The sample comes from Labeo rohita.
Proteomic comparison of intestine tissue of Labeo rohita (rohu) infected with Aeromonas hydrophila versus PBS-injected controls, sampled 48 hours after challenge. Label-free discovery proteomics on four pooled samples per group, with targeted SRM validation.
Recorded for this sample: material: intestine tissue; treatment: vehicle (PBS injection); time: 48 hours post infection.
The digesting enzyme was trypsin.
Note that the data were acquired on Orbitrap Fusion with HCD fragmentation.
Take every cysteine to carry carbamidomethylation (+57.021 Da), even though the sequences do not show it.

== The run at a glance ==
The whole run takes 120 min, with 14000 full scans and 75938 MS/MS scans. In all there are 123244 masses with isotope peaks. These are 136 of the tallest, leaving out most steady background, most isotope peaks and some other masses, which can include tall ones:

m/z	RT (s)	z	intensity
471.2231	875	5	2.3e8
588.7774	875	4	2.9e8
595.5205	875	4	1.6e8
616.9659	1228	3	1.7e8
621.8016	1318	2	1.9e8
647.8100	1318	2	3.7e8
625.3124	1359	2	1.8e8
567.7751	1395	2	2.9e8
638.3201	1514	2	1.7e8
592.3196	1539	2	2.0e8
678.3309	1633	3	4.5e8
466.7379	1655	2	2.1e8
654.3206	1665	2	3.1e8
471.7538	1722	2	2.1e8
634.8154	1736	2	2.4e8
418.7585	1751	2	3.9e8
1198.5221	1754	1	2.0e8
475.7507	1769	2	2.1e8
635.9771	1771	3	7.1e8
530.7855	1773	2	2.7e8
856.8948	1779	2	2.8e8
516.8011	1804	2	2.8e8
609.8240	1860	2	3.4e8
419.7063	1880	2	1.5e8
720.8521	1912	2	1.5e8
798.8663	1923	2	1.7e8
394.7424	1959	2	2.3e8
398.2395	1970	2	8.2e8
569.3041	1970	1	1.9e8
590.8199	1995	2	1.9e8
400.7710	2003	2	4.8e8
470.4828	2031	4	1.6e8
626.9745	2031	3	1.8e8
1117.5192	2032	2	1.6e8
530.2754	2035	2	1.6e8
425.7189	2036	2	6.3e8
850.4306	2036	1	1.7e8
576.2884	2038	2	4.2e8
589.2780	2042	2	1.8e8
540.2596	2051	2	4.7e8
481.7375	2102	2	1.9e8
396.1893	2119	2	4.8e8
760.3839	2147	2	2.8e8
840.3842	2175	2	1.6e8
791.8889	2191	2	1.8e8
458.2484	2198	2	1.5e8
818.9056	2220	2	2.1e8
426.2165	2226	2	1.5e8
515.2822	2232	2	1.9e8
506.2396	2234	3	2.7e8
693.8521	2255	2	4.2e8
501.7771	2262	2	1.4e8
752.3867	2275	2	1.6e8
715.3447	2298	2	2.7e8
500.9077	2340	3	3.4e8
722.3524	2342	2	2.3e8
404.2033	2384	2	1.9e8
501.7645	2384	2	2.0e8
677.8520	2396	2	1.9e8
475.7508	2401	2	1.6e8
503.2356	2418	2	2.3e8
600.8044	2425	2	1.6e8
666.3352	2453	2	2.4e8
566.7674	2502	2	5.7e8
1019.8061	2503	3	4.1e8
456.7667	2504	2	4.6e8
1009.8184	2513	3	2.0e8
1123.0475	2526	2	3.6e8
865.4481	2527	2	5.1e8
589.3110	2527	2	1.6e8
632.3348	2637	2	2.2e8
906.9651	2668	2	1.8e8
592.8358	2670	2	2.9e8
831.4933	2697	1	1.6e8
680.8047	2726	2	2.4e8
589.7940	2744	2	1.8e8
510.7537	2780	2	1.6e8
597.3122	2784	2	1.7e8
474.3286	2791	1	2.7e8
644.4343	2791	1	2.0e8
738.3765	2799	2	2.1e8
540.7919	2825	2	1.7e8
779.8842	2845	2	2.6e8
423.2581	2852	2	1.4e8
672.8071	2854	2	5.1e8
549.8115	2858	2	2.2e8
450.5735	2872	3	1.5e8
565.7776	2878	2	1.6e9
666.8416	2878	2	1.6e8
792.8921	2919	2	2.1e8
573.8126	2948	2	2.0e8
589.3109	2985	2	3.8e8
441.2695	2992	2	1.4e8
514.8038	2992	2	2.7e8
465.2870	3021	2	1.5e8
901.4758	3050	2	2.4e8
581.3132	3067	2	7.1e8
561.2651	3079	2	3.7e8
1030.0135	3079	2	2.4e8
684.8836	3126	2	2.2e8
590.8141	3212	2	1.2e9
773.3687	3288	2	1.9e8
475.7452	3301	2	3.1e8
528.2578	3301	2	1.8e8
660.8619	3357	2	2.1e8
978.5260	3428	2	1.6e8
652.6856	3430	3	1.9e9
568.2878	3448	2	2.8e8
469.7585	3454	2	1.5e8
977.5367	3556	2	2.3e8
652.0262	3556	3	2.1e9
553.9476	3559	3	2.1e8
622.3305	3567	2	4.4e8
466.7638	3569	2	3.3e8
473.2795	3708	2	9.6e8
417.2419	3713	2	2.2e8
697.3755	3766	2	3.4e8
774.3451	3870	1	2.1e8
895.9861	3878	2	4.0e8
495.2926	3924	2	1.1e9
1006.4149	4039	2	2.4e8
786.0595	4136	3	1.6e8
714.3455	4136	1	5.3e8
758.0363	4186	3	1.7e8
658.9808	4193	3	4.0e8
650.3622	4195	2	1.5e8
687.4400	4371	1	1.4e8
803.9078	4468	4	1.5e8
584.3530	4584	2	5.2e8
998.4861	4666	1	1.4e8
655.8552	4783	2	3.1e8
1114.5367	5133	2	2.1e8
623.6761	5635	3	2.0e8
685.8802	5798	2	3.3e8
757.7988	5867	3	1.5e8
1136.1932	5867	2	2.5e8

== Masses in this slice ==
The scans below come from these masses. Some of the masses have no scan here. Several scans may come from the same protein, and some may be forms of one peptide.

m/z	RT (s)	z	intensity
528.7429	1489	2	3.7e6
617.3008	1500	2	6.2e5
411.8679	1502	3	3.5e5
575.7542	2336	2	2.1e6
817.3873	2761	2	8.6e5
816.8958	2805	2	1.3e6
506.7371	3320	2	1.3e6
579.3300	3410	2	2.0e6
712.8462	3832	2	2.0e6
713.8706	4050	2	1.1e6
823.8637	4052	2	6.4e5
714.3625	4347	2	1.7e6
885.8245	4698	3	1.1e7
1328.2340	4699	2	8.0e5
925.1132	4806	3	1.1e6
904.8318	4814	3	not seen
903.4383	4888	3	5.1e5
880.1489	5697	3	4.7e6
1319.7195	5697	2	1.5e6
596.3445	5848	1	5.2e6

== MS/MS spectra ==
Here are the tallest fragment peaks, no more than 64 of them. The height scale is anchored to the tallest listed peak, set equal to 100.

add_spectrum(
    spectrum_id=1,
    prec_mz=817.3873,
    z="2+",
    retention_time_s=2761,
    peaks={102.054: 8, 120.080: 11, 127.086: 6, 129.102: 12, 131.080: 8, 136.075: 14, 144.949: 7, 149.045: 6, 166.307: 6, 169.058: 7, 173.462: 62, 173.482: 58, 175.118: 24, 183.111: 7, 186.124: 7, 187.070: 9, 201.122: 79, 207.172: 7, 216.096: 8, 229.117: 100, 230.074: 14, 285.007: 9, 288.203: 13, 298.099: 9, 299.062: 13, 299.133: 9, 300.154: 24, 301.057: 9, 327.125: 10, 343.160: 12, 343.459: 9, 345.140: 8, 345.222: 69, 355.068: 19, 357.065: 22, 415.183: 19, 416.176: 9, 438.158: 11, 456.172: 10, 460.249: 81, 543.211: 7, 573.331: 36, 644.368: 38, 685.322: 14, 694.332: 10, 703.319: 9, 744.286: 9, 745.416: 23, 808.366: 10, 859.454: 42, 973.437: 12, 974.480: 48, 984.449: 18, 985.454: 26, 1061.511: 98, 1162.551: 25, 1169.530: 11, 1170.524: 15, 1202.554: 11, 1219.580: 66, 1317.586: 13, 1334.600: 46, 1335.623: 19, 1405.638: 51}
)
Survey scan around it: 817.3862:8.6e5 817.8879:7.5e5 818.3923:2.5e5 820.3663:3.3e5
Top candidate: VEADGTSDNTALN[Deamidated]GIR (confidence 99%)
From: Vitelline membrane outer layer 1-like protein (ROHU_009580, A0A498M278)
What each peak is: {"imm(E)": 102.054, "y1": 175.118, "internal-AD": 187.070, "a2": 201.122, "internal-NT": 216.096, "b2": 229.117, "internal-DN": 230.074, "y2": 288.203, "b3": 300.154, "internal-ADGT": 345.140, "y3": 345.222, "b4": 415.183, "y4": 460.249, "y5": 573.331, "y6": 644.368, "y14-H2O 2+": 694.332, "y14 2+": 703.319, "y7": 745.416, "parent-H2O 2+": 808.366, "y8": 859.454, "y9": 974.480, "y10": 1061.511, "y11": 1162.551, "y12-NH3": 1202.554, "y12": 1219.580, "y13-NH3": 1317.586, "y13": 1334.600, "y14": 1405.638}

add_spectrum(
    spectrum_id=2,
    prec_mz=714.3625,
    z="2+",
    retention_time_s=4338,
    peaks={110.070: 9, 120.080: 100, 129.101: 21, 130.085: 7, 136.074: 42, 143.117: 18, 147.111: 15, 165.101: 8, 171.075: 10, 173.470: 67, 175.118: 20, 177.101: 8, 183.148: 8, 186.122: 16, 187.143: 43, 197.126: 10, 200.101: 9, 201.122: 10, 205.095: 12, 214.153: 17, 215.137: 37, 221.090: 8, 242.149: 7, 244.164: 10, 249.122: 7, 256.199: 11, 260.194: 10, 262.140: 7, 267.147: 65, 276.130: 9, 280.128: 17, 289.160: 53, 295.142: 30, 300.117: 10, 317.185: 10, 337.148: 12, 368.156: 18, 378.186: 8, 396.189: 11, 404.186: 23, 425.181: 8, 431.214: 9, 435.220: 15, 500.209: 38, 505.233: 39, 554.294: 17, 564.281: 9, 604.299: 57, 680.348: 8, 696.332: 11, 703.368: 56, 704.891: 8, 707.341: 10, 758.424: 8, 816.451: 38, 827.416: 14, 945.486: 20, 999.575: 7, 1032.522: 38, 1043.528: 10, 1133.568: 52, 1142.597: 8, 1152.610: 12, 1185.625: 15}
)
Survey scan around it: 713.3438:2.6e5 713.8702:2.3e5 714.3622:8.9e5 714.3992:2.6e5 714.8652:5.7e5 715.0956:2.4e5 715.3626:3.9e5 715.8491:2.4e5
Top candidate: FFTSELVVTN[Deamidated]GGR (confidence 99%)
From: Vitelline membrane outer layer 1-like protein (ROHU_009580, A0A498M278)
What each peak is: {"imm(F)": 120.080, "y1": 175.118, "internal-VT": 201.122, "internal-FT": 249.122, "a2": 267.147, "y3": 289.160, "b2": 295.142, "b3": 396.189, "y4": 404.186, "y5": 505.233, "y6": 604.299, "y7": 703.368, "b6-H2O": 707.341, "y8": 816.451, "y9": 945.486, "y10": 1032.522, "y11": 1133.568}

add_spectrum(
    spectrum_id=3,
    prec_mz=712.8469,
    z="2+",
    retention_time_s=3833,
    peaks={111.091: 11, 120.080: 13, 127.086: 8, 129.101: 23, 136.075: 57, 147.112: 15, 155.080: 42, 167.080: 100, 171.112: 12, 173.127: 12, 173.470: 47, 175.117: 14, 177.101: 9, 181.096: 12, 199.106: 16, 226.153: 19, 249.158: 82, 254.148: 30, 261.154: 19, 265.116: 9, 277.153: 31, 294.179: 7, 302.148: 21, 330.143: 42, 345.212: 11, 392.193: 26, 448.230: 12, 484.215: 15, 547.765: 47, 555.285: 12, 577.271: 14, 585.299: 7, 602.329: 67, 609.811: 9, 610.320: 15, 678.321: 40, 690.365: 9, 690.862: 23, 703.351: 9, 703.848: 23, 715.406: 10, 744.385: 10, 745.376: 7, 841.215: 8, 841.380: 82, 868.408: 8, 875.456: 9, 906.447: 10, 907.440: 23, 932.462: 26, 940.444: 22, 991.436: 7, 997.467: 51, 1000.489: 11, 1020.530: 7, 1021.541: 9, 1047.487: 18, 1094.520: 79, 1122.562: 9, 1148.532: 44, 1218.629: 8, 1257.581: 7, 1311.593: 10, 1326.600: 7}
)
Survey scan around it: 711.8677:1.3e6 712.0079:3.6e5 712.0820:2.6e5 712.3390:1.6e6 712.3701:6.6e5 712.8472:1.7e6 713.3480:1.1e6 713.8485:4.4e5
Top candidate: IYTDGCLPIMNK (confidence 99%)
From: non-specific serine/threonine protein kinase (ROHU_007918, A0A498MLY0)
What each peak is: {"y1-H2O": 129.101, "imm(Y)": 136.075, "y1": 147.112, "a2": 249.158, "y2": 261.154, "b2": 277.153, "y3": 392.193, "y5-NH3": 585.299, "y5": 602.329, "y6": 715.406, "y8": 932.462, "y9": 1047.487, "y10": 1148.532, "y11": 1311.593}

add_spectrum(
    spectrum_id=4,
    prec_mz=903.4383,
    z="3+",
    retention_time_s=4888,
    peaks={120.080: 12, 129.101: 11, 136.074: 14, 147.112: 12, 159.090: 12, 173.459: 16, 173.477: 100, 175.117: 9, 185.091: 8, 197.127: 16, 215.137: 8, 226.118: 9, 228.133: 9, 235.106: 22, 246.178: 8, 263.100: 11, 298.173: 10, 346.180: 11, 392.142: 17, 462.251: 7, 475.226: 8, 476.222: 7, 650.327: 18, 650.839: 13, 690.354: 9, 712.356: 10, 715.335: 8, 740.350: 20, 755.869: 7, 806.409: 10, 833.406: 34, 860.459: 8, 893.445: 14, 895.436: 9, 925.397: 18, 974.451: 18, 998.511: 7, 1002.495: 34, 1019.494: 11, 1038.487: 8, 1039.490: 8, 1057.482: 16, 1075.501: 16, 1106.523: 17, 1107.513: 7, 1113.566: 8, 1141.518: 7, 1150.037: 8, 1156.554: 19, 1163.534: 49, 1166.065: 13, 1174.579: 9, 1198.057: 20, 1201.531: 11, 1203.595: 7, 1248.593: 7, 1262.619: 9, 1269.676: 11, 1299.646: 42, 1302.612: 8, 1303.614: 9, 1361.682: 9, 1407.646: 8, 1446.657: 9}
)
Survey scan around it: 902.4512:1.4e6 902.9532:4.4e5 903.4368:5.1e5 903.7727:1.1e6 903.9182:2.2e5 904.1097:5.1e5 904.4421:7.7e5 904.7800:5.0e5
Top candidate: LSSSDHIYATVQSGVGSWGQWTDVK (confidence 99%)
From: Vitelline membrane outer layer 1-like protein (ROHU_009580, A0A498M278)
What each peak is: {"y1-H2O": 129.101, "imm(Y)": 136.074, "y1": 147.112, "imm(W)": 159.090, "y2": 246.178, "y4": 462.251, "a7": 712.356, "b14-NH3 2+": 715.335, "b7": 740.350, "y7": 833.406, "b9": 974.451, "y8": 1019.494, "b10-H2O": 1057.482, "b10": 1075.501, "y9": 1106.523, "b11-H2O": 1156.554, "y10": 1163.534, "b11": 1174.579, "y11": 1262.619, "b12": 1302.612, "b12 isotope": 1303.614, "b14": 1446.657}

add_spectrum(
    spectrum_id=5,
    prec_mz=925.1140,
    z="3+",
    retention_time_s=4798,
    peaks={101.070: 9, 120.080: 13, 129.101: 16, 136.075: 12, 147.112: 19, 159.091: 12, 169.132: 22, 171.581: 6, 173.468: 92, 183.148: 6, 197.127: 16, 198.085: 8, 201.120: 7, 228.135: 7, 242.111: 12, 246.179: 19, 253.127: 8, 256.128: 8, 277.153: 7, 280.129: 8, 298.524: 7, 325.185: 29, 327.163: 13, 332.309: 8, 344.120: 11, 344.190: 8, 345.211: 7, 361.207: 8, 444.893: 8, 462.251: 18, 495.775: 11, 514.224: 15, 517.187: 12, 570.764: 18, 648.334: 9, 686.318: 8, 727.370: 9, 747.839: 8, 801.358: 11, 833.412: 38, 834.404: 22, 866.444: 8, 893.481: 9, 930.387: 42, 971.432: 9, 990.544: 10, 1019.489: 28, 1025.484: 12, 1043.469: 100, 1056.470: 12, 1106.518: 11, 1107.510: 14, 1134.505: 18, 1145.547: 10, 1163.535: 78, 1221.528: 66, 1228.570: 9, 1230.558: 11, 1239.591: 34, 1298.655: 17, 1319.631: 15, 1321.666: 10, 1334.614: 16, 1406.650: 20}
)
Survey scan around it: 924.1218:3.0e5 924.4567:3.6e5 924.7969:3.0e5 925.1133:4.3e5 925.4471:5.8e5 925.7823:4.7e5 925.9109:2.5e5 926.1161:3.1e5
Top candidate: LSNSFHDEIPVQSGVGSWGQWTDVK (confidence 99%)
From: Vitelline membrane outer layer 1-like protein (ROHU_009580, A0A498M278)
What each peak is: {"imm(Q)": 101.070, "imm(F)": 120.080, "y1-H2O": 129.101, "y1": 147.112, "imm(W)": 159.091, "internal-PV-CO": 169.132, "internal-PV": 197.127, "b2": 201.120, "internal-VQ": 228.135, "y2": 246.179, "internal-PVQ": 325.185, "y3": 361.207, "y4": 462.251, "b10 2+": 570.764, "y5": 648.334, "b6": 686.318, "b14-NH3 2+": 747.839, "b7": 801.358, "y7": 833.412, "b16 2+": 834.404, "b8": 930.387, "y8": 1019.489, "b9": 1043.469, "y9": 1106.518, "y10-H2O": 1145.547, "y10": 1163.535, "b11": 1239.591, "y12": 1319.631, "y13": 1406.650}

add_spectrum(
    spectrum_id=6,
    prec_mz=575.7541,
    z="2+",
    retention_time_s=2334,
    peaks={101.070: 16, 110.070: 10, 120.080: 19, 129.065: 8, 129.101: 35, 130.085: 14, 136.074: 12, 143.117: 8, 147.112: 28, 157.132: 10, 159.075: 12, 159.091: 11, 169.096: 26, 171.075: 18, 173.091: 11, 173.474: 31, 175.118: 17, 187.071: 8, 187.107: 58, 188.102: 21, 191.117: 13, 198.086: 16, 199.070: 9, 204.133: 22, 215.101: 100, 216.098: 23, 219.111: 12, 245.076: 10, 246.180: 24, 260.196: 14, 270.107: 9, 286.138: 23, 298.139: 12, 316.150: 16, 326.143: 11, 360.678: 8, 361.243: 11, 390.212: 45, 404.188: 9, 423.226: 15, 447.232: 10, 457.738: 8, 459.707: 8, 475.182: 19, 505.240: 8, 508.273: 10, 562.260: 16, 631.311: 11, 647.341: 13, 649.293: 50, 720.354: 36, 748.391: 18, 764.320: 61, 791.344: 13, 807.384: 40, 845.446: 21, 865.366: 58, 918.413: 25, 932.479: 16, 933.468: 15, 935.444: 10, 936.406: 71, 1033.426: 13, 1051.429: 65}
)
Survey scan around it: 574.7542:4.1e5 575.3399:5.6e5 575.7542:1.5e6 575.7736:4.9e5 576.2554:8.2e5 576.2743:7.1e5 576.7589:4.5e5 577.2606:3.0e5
Top candidate: VDATDSGDWGK (confidence 99%)
From: Vitelline membrane outer layer 1-like protein (ROHU_009580, A0A498M278)
What each peak is: {"y1-H2O": 129.101, "y1-NH3": 130.085, "y1": 147.112, "internal-DA-CO": 159.075, "imm(W)": 159.091, "internal-AT": 173.091, "internal-DA": 187.071, "a2": 187.107, "y2": 204.133, "b2": 215.101, "b3": 286.138, "y3": 390.212, "y9-H2O 2+": 459.707, "y4": 505.240, "y5": 562.260, "y6": 649.293, "y7": 764.320, "y8": 865.366, "y9": 936.406, "y10-H2O": 1033.426, "y10": 1051.429}
Further peaks fit a co-eluting peptide: AFSPTTVNTGR (2+), giving y1 175.118, b2 219.111, y4 447.232, y6 647.341, y7 748.391, y8 845.446, y9 932.479

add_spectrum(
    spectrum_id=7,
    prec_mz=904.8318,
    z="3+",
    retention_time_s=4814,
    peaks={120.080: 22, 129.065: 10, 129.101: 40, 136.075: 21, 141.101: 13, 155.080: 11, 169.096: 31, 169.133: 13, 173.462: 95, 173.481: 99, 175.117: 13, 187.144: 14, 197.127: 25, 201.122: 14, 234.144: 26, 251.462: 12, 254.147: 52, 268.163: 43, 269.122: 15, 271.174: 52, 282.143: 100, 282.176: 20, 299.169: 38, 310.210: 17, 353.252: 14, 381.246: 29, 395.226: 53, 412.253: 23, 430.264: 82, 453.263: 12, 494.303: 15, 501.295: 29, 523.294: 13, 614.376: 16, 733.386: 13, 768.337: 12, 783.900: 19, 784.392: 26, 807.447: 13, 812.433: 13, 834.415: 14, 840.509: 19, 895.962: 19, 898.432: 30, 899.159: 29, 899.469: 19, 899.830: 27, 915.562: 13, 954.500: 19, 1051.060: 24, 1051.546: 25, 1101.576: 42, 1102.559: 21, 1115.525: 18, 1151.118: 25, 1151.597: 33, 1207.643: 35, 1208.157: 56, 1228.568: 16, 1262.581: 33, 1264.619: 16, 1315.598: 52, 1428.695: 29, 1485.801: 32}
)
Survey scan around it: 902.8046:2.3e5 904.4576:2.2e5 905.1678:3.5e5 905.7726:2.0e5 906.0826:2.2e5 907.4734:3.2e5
Top candidate: no reliable match

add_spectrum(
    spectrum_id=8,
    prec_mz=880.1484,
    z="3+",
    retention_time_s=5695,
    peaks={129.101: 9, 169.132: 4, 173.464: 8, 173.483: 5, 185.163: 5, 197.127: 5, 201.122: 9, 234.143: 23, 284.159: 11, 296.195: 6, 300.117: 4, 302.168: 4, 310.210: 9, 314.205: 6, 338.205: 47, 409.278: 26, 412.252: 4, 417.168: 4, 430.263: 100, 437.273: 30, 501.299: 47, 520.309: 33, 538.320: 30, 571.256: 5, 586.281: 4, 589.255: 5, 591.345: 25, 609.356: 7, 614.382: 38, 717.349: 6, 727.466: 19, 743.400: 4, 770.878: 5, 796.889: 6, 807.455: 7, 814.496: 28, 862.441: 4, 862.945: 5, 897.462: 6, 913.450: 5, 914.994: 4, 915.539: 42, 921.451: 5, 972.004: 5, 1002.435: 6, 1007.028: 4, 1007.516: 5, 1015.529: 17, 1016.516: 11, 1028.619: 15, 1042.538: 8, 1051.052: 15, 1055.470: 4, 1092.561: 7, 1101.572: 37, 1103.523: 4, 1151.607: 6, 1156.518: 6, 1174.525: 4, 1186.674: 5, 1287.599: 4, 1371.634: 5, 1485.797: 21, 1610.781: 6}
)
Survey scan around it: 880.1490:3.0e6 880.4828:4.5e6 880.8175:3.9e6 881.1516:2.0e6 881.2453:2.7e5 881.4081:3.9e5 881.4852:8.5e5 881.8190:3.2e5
Top candidate: [Gln->pyro-Glu]-QLLVTASNSQKPSDSALTSLLAPVSK (confidence 99%)
From: Adenylyl cyclase-associated protein (H4Q32_006205, A0ABQ8LQF4)
What each peak is: {"y1-H2O": 129.101, "a2": 197.127, "internal-VT": 201.122, "y2": 234.143, "internal-PVS": 284.159, "internal-LVT-H2O": 296.195, "internal-PSD": 300.117, "internal-LTS": 302.168, "a3": 310.210, "internal-LVT": 314.205, "b3": 338.205, "a4": 409.278, "y4-H2O": 412.252, "internal-SNSQ": 417.168, "y4": 430.263, "b4": 437.273, "y5": 501.299, "b5-H2O": 520.309, "b5": 538.320, "b6-H2O": 591.345, "b6": 609.356, "y6": 614.382, "y7": 727.466, "y15 2+": 743.400, "b16-H2O 2+": 796.889, "y16 2+": 807.455, "y8": 814.496, "b17 2+": 862.441, "b17 2+ isotope": 862.945, "b9": 897.462, "y18 2+": 914.994, "y9": 915.539, "y20-NH3 2+": 1007.028, "b10-H2O": 1007.516, "y20 2+": 1015.529, "y10": 1028.619, "y21-NH3 2+": 1042.538, "y21 2+": 1051.052, "y22-H2O 2+": 1092.561, "y22 2+": 1101.572, "y15": 1485.797, "b16": 1610.781}

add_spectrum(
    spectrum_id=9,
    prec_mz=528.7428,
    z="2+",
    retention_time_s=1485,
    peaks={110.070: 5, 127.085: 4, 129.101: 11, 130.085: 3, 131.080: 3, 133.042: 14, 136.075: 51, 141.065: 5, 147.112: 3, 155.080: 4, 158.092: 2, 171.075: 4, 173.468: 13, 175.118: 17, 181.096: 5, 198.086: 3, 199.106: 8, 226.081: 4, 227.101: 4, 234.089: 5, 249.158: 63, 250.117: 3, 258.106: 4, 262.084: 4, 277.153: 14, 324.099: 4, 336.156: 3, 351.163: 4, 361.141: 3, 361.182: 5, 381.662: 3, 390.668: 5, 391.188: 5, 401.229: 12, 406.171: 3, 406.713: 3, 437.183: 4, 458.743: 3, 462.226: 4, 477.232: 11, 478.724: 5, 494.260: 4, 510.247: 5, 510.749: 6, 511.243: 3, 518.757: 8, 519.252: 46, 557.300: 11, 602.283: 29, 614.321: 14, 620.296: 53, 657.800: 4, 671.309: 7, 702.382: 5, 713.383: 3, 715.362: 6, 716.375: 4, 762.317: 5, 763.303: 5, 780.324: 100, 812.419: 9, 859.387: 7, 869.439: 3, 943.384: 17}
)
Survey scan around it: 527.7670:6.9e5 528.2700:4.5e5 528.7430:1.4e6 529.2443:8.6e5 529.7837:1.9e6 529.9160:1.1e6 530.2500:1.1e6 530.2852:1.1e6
Top candidate: LYCTGASER (confidence 99%)
From: Vitelline membrane outer layer 1-like protein (ROHU_009580, A0A498M278)
What each peak is: {"imm(C(cam))": 133.042, "imm(Y)": 136.075, "y1-NH3": 158.092, "y1": 175.118, "internal-CT-CO": 234.089, "a2": 249.158, "internal-CT": 262.084, "b2": 277.153, "internal-YC": 324.099, "y7-H2O 2+": 381.662, "y7 2+": 390.668, "y3": 391.188, "b3": 437.183, "y4": 462.226, "y5": 519.252, "y6-H2O": 602.283, "y6": 620.296, "y7-H2O": 762.317, "y7-NH3": 763.303, "y7": 780.324, "y8": 943.384}

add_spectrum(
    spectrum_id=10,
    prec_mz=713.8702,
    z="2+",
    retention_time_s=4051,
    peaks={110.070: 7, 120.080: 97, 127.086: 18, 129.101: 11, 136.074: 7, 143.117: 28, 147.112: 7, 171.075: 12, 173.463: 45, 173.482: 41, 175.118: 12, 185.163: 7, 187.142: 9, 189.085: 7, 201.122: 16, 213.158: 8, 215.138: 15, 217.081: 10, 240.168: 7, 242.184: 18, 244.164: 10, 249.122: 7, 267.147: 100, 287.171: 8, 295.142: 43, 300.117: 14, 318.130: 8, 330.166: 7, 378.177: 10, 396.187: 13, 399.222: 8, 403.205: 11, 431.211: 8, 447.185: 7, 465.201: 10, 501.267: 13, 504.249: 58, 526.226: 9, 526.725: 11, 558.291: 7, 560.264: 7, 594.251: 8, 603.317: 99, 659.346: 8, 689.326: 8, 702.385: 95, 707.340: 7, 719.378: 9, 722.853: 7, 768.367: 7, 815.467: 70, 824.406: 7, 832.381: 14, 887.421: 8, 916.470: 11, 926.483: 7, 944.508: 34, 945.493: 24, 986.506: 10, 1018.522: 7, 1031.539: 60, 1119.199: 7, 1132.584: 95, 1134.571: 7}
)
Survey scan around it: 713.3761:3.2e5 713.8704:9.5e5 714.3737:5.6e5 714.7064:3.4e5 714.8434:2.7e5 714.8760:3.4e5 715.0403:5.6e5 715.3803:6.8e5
Compared with scan 2, this peptide measures about 0.98 Da lighter. Recurring here: scan 2's b2, b3 and y1. Moved by the same mass: that scan's y4 to 403.205, y5 to 504.249, y6 to 603.317, y7 to 702.385, y8 to 815.467.
Top candidate: FFTSELVVTNGGR (confidence 99%)
From: Vitelline membrane outer layer 1-like protein (ROHU_009580, A0A498M278)
What each peak is: {"imm(F)": 120.080, "internal-TS-H2O": 171.075, "y1": 175.118, "internal-LV-CO": 185.163, "internal-TS": 189.085, "internal-VT": 201.122, "internal-LV": 213.158, "internal-SE": 217.081, "internal-FT": 249.122, "a2": 267.147, "b2": 295.142, "internal-TSE-H2O": 300.117, "internal-TSE": 318.130, "internal-SEL": 330.166, "b3-H2O": 378.177, "b3": 396.187, "y4": 403.205, "internal-TSEL": 431.211, "y5": 504.249, "b5-H2O": 594.251, "y6": 603.317, "y7": 702.385, "b6-H2O": 707.340, "y8": 815.467, "b7": 824.406, "y9": 944.508, "y10": 1031.539, "y11": 1132.584}

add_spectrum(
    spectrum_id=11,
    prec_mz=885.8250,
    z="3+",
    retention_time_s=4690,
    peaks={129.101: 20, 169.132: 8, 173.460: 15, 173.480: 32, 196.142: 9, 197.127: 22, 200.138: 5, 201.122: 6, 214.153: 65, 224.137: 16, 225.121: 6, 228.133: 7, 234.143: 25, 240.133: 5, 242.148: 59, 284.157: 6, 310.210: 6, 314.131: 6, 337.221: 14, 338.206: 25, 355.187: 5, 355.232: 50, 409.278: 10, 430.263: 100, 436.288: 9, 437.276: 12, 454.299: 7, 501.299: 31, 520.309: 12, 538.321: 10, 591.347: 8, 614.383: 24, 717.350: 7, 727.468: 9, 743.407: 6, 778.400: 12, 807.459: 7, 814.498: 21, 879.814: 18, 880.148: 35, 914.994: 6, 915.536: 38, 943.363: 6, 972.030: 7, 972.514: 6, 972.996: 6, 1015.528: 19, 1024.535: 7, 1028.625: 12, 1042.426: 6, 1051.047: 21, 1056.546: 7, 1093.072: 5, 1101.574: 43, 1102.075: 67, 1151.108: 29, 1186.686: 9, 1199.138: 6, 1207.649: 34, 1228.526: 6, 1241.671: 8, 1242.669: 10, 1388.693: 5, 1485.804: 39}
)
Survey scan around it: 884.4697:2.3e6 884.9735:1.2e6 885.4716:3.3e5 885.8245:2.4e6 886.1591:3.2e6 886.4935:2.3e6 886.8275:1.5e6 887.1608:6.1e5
Relative to scan 8, the neutral mass is about 17.03 Da heavier. Shared peaks include scan 8's y10, y15, y15 2+, y16 2+, y18 2+, y20 2+, y21 2+ and y22 2+. Moved by the same mass: scan 8's b3 to 355.232, b4 to 454.299.
Top candidate: QLLVTASNSQKPSDSALTSLLAPVSK (confidence 99%)
From: Adenylyl cyclase-associated protein (H4Q32_006205, A0ABQ8LQF4)
What each peak is: {"y1-H2O": 129.101, "internal-PV-CO": 169.132, "internal-PV": 197.127, "internal-VT": 201.122, "a2": 214.153, "b2-H2O": 224.137, "b2-NH3": 225.121, "y2": 234.143, "b2": 242.148, "internal-PVS": 284.157, "b3-H2O": 337.221, "b3-NH3": 338.206, "b3": 355.232, "y4": 430.263, "b4-H2O": 436.288, "b4-NH3": 437.276, "b4": 454.299, "y5": 501.299, "b5-NH3": 538.321, "y6": 614.383, "y7": 727.468, "y15 2+": 743.407, "y16 2+": 807.459, "y8": 814.498, "parent-H2O 3+": 879.814, "parent-NH3 3+": 880.148, "y18 2+": 914.994, "y9": 915.536, "y20 2+": 1015.528, "b10-H2O": 1024.535, "y10": 1028.625, "y21 2+": 1051.047, "y22-NH3 2+": 1093.072, "y22 2+": 1101.574, "y22 2+ isotope": 1102.075, "y23 2+": 1151.108, "y12": 1186.686, "y24-NH3 2+": 1199.138, "y24 2+": 1207.649, "y15": 1485.804}

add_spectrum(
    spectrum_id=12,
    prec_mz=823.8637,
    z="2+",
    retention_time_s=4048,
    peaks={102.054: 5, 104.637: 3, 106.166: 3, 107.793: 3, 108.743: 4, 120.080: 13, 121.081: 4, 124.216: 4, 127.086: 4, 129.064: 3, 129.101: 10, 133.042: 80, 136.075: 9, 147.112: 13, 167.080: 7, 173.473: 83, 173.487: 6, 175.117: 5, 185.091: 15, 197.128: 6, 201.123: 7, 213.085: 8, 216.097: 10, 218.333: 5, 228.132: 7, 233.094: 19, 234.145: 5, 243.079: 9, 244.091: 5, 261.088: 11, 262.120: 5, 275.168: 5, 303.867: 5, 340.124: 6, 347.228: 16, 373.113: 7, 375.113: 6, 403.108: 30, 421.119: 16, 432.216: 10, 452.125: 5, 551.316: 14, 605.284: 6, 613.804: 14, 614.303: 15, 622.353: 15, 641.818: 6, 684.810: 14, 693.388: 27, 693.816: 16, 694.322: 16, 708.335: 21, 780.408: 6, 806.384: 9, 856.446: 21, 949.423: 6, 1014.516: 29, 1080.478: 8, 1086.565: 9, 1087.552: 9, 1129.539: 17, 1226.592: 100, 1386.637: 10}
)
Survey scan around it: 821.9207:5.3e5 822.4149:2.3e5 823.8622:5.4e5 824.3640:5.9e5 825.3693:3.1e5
Top candidate: EMCPDGTYAAGFSLK (confidence 99%)
From: Vitelline membrane outer layer 1-like protein (ROHU_009580, A0A498M278)
What each peak is: {"a1": 102.054, "imm(F)": 120.080, "internal-AG": 129.064, "y1-H2O": 129.101, "imm(C(cam))": 133.042, "imm(Y)": 136.075, "y1": 147.112, "internal-PD-CO": 185.091, "internal-SL": 201.123, "internal-PD": 213.085, "a2": 233.094, "b2-H2O": 243.079, "b2": 261.088, "y3": 347.228, "internal-CPD": 373.113, "b3-H2O": 403.108, "b3": 421.119, "y5": 551.316, "y12-NH3 2+": 605.284, "y12 2+": 613.804, "y12 2+ isotope": 614.303, "y6": 622.353, "y13-H2O 2+": 684.810, "y7": 693.388, "y13 2+": 693.816, "y13 2+ isotope": 694.322, "y8": 856.446, "y10": 1014.516, "y11": 1129.539, "y12": 1226.592, "y13": 1386.637}

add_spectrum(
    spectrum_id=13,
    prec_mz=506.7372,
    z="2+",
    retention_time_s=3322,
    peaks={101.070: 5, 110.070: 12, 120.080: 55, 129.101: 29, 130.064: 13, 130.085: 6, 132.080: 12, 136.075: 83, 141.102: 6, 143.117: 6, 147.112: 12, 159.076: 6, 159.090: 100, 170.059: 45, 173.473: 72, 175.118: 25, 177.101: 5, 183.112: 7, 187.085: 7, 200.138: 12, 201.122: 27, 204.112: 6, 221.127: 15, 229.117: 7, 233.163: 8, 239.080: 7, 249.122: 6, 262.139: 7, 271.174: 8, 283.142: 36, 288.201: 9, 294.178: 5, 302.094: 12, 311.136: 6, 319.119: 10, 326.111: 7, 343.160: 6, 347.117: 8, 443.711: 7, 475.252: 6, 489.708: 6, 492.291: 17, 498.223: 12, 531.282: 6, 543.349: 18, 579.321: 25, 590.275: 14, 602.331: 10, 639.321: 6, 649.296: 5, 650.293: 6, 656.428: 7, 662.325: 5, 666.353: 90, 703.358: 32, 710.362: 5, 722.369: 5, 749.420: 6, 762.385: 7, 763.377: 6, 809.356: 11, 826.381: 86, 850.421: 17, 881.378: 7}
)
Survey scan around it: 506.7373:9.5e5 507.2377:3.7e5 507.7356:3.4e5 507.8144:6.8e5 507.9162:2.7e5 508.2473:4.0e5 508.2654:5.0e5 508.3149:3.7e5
Top candidate: WCSSGFLR (confidence 99%)
From: Vitelline membrane outer layer 1-like protein (ROHU_009580, A0A498M278)
What each peak is: {"imm(F)": 120.080, "imm(W)": 159.090, "y1": 175.118, "y2-NH3": 271.174, "y2": 288.201, "a2": 319.119, "b2": 347.117, "y4": 492.291, "parent-NH3 2+": 498.223, "y5": 579.321, "y6": 666.353, "y7-NH3": 809.356, "y7": 826.381}

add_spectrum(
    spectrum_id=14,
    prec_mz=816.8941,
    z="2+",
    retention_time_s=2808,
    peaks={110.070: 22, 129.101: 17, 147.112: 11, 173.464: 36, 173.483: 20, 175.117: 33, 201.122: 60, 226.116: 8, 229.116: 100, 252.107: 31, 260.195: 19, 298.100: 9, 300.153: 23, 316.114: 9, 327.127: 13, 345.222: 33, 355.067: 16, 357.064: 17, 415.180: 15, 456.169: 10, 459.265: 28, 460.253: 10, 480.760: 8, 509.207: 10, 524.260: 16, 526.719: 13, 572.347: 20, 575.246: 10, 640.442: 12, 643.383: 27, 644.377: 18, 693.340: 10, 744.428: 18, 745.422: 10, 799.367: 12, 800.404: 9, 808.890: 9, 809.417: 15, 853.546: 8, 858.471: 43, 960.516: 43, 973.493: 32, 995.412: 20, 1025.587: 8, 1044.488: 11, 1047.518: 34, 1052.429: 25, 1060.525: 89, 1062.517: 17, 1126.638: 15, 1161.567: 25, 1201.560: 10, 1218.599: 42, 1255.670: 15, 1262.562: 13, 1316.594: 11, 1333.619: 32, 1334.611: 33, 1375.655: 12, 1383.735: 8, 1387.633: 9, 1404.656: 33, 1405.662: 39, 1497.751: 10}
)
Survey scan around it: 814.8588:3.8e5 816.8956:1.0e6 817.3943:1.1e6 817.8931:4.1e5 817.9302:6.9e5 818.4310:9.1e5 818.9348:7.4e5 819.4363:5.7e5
Against scan 1, the neutral mass is about 0.99 Da lighter. Shared peaks include that scan's b2, b3, b4, y1 and y3. Moved by the same mass: that scan's y4 to 459.265, y5 to 572.347, y6 to 643.383, y7 to 744.428, y8 to 858.471.
Top candidate: VEADGTSDNTALNGIR (confidence 99%)
From: Vitelline membrane outer layer 1-like protein (ROHU_009580, A0A498M278)
What each peak is: {"y1": 175.117, "a2": 201.122, "b2": 229.116, "internal-EAD-H2O": 298.100, "b3": 300.153, "internal-EAD": 316.114, "y3": 345.222, "b4": 415.180, "y4": 459.265, "y5": 572.347, "y6": 643.383, "y7": 744.428, "y8": 858.471, "y9": 973.493, "y10": 1060.525, "y11": 1161.567, "y12-NH3": 1201.560, "y12": 1218.599, "y13-NH3": 1316.594, "y13": 1333.619, "y13 isotope": 1334.611, "y14-NH3": 1387.633, "y14": 1404.656, "y14 isotope": 1405.662}

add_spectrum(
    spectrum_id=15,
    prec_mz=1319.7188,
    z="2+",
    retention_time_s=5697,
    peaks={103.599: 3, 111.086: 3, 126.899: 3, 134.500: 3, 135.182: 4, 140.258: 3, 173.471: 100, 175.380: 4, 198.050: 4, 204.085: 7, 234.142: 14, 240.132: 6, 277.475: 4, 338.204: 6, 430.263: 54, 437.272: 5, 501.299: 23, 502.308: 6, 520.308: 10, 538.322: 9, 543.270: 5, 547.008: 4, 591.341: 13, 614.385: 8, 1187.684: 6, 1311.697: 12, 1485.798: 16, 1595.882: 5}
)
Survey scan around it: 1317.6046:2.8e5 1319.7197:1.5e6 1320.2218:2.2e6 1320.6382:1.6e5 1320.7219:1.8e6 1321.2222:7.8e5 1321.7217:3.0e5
The same neutral mass as scan 8, at another charge and at about the same time. Recurring here: scan 8's b3, b4, b5, y2, y4, y5, y6 and y15.
Top candidate: [Gln->pyro-Glu]-QLLVTASNSQKPSDSALTSLLAPVSK (confidence 90%)
From: Adenylyl cyclase-associated protein (H4Q32_006205, A0ABQ8LQF4)
What each peak is: {"y2": 234.142, "b3": 338.204, "y4": 430.263, "b4": 437.272, "y5": 501.299, "b5-H2O": 520.308, "b5": 538.322, "b6-H2O": 591.341, "y6": 614.385, "y15": 1485.798, "y16-H2O": 1595.882}

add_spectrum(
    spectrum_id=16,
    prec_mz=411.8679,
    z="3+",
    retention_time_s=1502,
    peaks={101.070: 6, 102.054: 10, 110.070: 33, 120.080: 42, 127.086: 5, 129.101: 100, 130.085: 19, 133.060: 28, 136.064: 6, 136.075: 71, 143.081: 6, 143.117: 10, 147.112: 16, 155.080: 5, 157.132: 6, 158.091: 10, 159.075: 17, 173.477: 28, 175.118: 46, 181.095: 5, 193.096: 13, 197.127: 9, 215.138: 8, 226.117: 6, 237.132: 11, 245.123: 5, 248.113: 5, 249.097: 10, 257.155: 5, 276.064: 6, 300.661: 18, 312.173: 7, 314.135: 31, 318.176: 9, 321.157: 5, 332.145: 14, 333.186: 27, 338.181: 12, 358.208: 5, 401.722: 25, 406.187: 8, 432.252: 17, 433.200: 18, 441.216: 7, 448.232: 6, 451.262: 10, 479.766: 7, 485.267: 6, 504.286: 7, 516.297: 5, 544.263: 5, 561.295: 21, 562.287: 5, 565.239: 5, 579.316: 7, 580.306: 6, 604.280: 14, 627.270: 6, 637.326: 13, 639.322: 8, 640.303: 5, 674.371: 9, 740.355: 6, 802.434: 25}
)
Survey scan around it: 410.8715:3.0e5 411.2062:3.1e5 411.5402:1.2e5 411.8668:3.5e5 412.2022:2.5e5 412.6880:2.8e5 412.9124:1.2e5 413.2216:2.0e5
Top candidate: DCGVGAIKDGNK (confidence 99%)
From: non-specific serine/threonine protein kinase (ROHU_007918, A0A498MLY0)
What each peak is: {"y1-H2O": 129.101, "y1-NH3": 130.085, "y1": 147.112, "b2": 276.064, "y3": 318.176, "y8 2+": 401.722, "parent-NH3 3+": 406.187, "y4": 433.200, "y9 2+": 451.262, "y10 2+": 479.766, "y5-NH3": 544.263, "y5": 561.295, "y6": 674.371, "y8": 802.434}

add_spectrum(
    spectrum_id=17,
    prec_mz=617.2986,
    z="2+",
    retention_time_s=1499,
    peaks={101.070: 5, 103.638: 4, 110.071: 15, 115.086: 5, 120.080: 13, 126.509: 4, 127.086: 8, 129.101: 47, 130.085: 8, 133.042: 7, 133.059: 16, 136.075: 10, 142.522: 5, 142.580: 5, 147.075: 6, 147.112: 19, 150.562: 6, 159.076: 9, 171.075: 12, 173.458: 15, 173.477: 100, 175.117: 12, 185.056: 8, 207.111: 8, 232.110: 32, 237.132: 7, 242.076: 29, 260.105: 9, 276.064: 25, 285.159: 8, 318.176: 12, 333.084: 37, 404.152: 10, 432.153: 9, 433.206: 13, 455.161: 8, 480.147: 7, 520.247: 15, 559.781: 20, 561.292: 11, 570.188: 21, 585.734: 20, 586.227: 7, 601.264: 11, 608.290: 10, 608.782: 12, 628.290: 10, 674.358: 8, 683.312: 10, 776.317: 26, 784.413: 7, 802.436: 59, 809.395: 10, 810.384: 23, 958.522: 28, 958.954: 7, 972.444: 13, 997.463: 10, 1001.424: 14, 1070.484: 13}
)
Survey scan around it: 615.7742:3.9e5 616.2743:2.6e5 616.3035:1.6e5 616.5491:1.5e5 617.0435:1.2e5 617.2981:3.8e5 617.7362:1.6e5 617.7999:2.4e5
The same neutral mass as scan 16, at another charge and at about the same time. Recurring here: scan 16's b2, y1, y3, y4, y5 and y8.
Top candidate: DCGVGAIKDGNK (confidence 99%)
From: non-specific serine/threonine protein kinase (ROHU_007918, A0A498MLY0)
What each peak is: {"y1-H2O": 129.101, "y1-NH3": 130.085, "imm(C(cam))": 133.042, "y1": 147.112, "b2": 276.064, "y3": 318.176, "b3": 333.084, "b4": 432.153, "y4": 433.206, "y11 2+": 559.781, "y5": 561.292, "parent-H2O 2+": 608.290, "parent-NH3 2+": 608.782, "y8-H2O": 784.413, "y8": 802.436, "y10": 958.522}

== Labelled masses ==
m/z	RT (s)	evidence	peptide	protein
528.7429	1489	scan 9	LYCTGASER	Vitelline membrane outer layer 1-like protein (A0A498M278)
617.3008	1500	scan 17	DCGVGAIKDGNK	non-specific serine/threonine protein kinase (A0A498MLY0)
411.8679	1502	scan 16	DCGVGAIKDGNK	non-specific serine/threonine protein kinase (A0A498MLY0)
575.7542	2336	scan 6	VDATDSGDWGK	Vitelline membrane outer layer 1-like protein (A0A498M278)
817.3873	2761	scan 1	VEADGTSDNTALN[Deamidated]GIR	Vitelline membrane outer layer 1-like protein (A0A498M278)
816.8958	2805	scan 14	VEADGTSDNTALNGIR	Vitelline membrane outer layer 1-like protein (A0A498M278)
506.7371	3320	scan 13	WCSSGFLR	Vitelline membrane outer layer 1-like protein (A0A498M278)
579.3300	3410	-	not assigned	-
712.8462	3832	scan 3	IYTDGCLPIMNK	non-specific serine/threonine protein kinase (A0A498MLY0)
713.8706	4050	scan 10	FFTSELVVTNGGR	Vitelline membrane outer layer 1-like protein (A0A498M278)
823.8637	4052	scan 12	EMCPDGTYAAGFSLK	Vitelline membrane outer layer 1-like protein (A0A498M278)
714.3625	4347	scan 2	FFTSELVVTN[Deamidated]GGR	Vitelline membrane outer layer 1-like protein (A0A498M278)
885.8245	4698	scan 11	QLLVTASNSQKPSDSALTSLLAPVSK	Adenylyl cyclase-associated protein (A0ABQ8LQF4)
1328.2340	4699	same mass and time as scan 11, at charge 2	QLLVTASNSQKPSDSALTSLLAPVSK	Adenylyl cyclase-associated protein (A0ABQ8LQF4)
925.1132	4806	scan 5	LSNSFHDEIPVQSGVGSWGQWTDVK	Vitelline membrane outer layer 1-like protein (A0A498M278)
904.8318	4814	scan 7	not assigned	-
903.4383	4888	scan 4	LSSSDHIYATVQSGVGSWGQWTDVK	Vitelline membrane outer layer 1-like protein (A0A498M278)
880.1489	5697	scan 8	[Gln->pyro-Glu]-QLLVTASNSQKPSDSALTSLLAPVSK	Adenylyl cyclase-associated protein (A0ABQ8LQF4)
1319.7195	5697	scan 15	[Gln->pyro-Glu]-QLLVTASNSQKPSDSALTSLLAPVSK	Adenylyl cyclase-associated protein (A0ABQ8LQF4)
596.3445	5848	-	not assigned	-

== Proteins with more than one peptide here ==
- Scans 1, 2, 4, 5, 6, 9, 10, 12, 13 and 14: 8 peptides of Vitelline membrane outer layer 1-like protein (ROHU_009580, A0A498M278). These scans cover residues 35-47, 86-119, 232-262, 272-304 and 337-347 of its 385 residues.
- Scans 3, 16 and 17: 2 peptides of non-specific serine/threonine protein kinase (ROHU_007918, A0A498MLY0). These scans cover residues 659-682 of its 723 residues.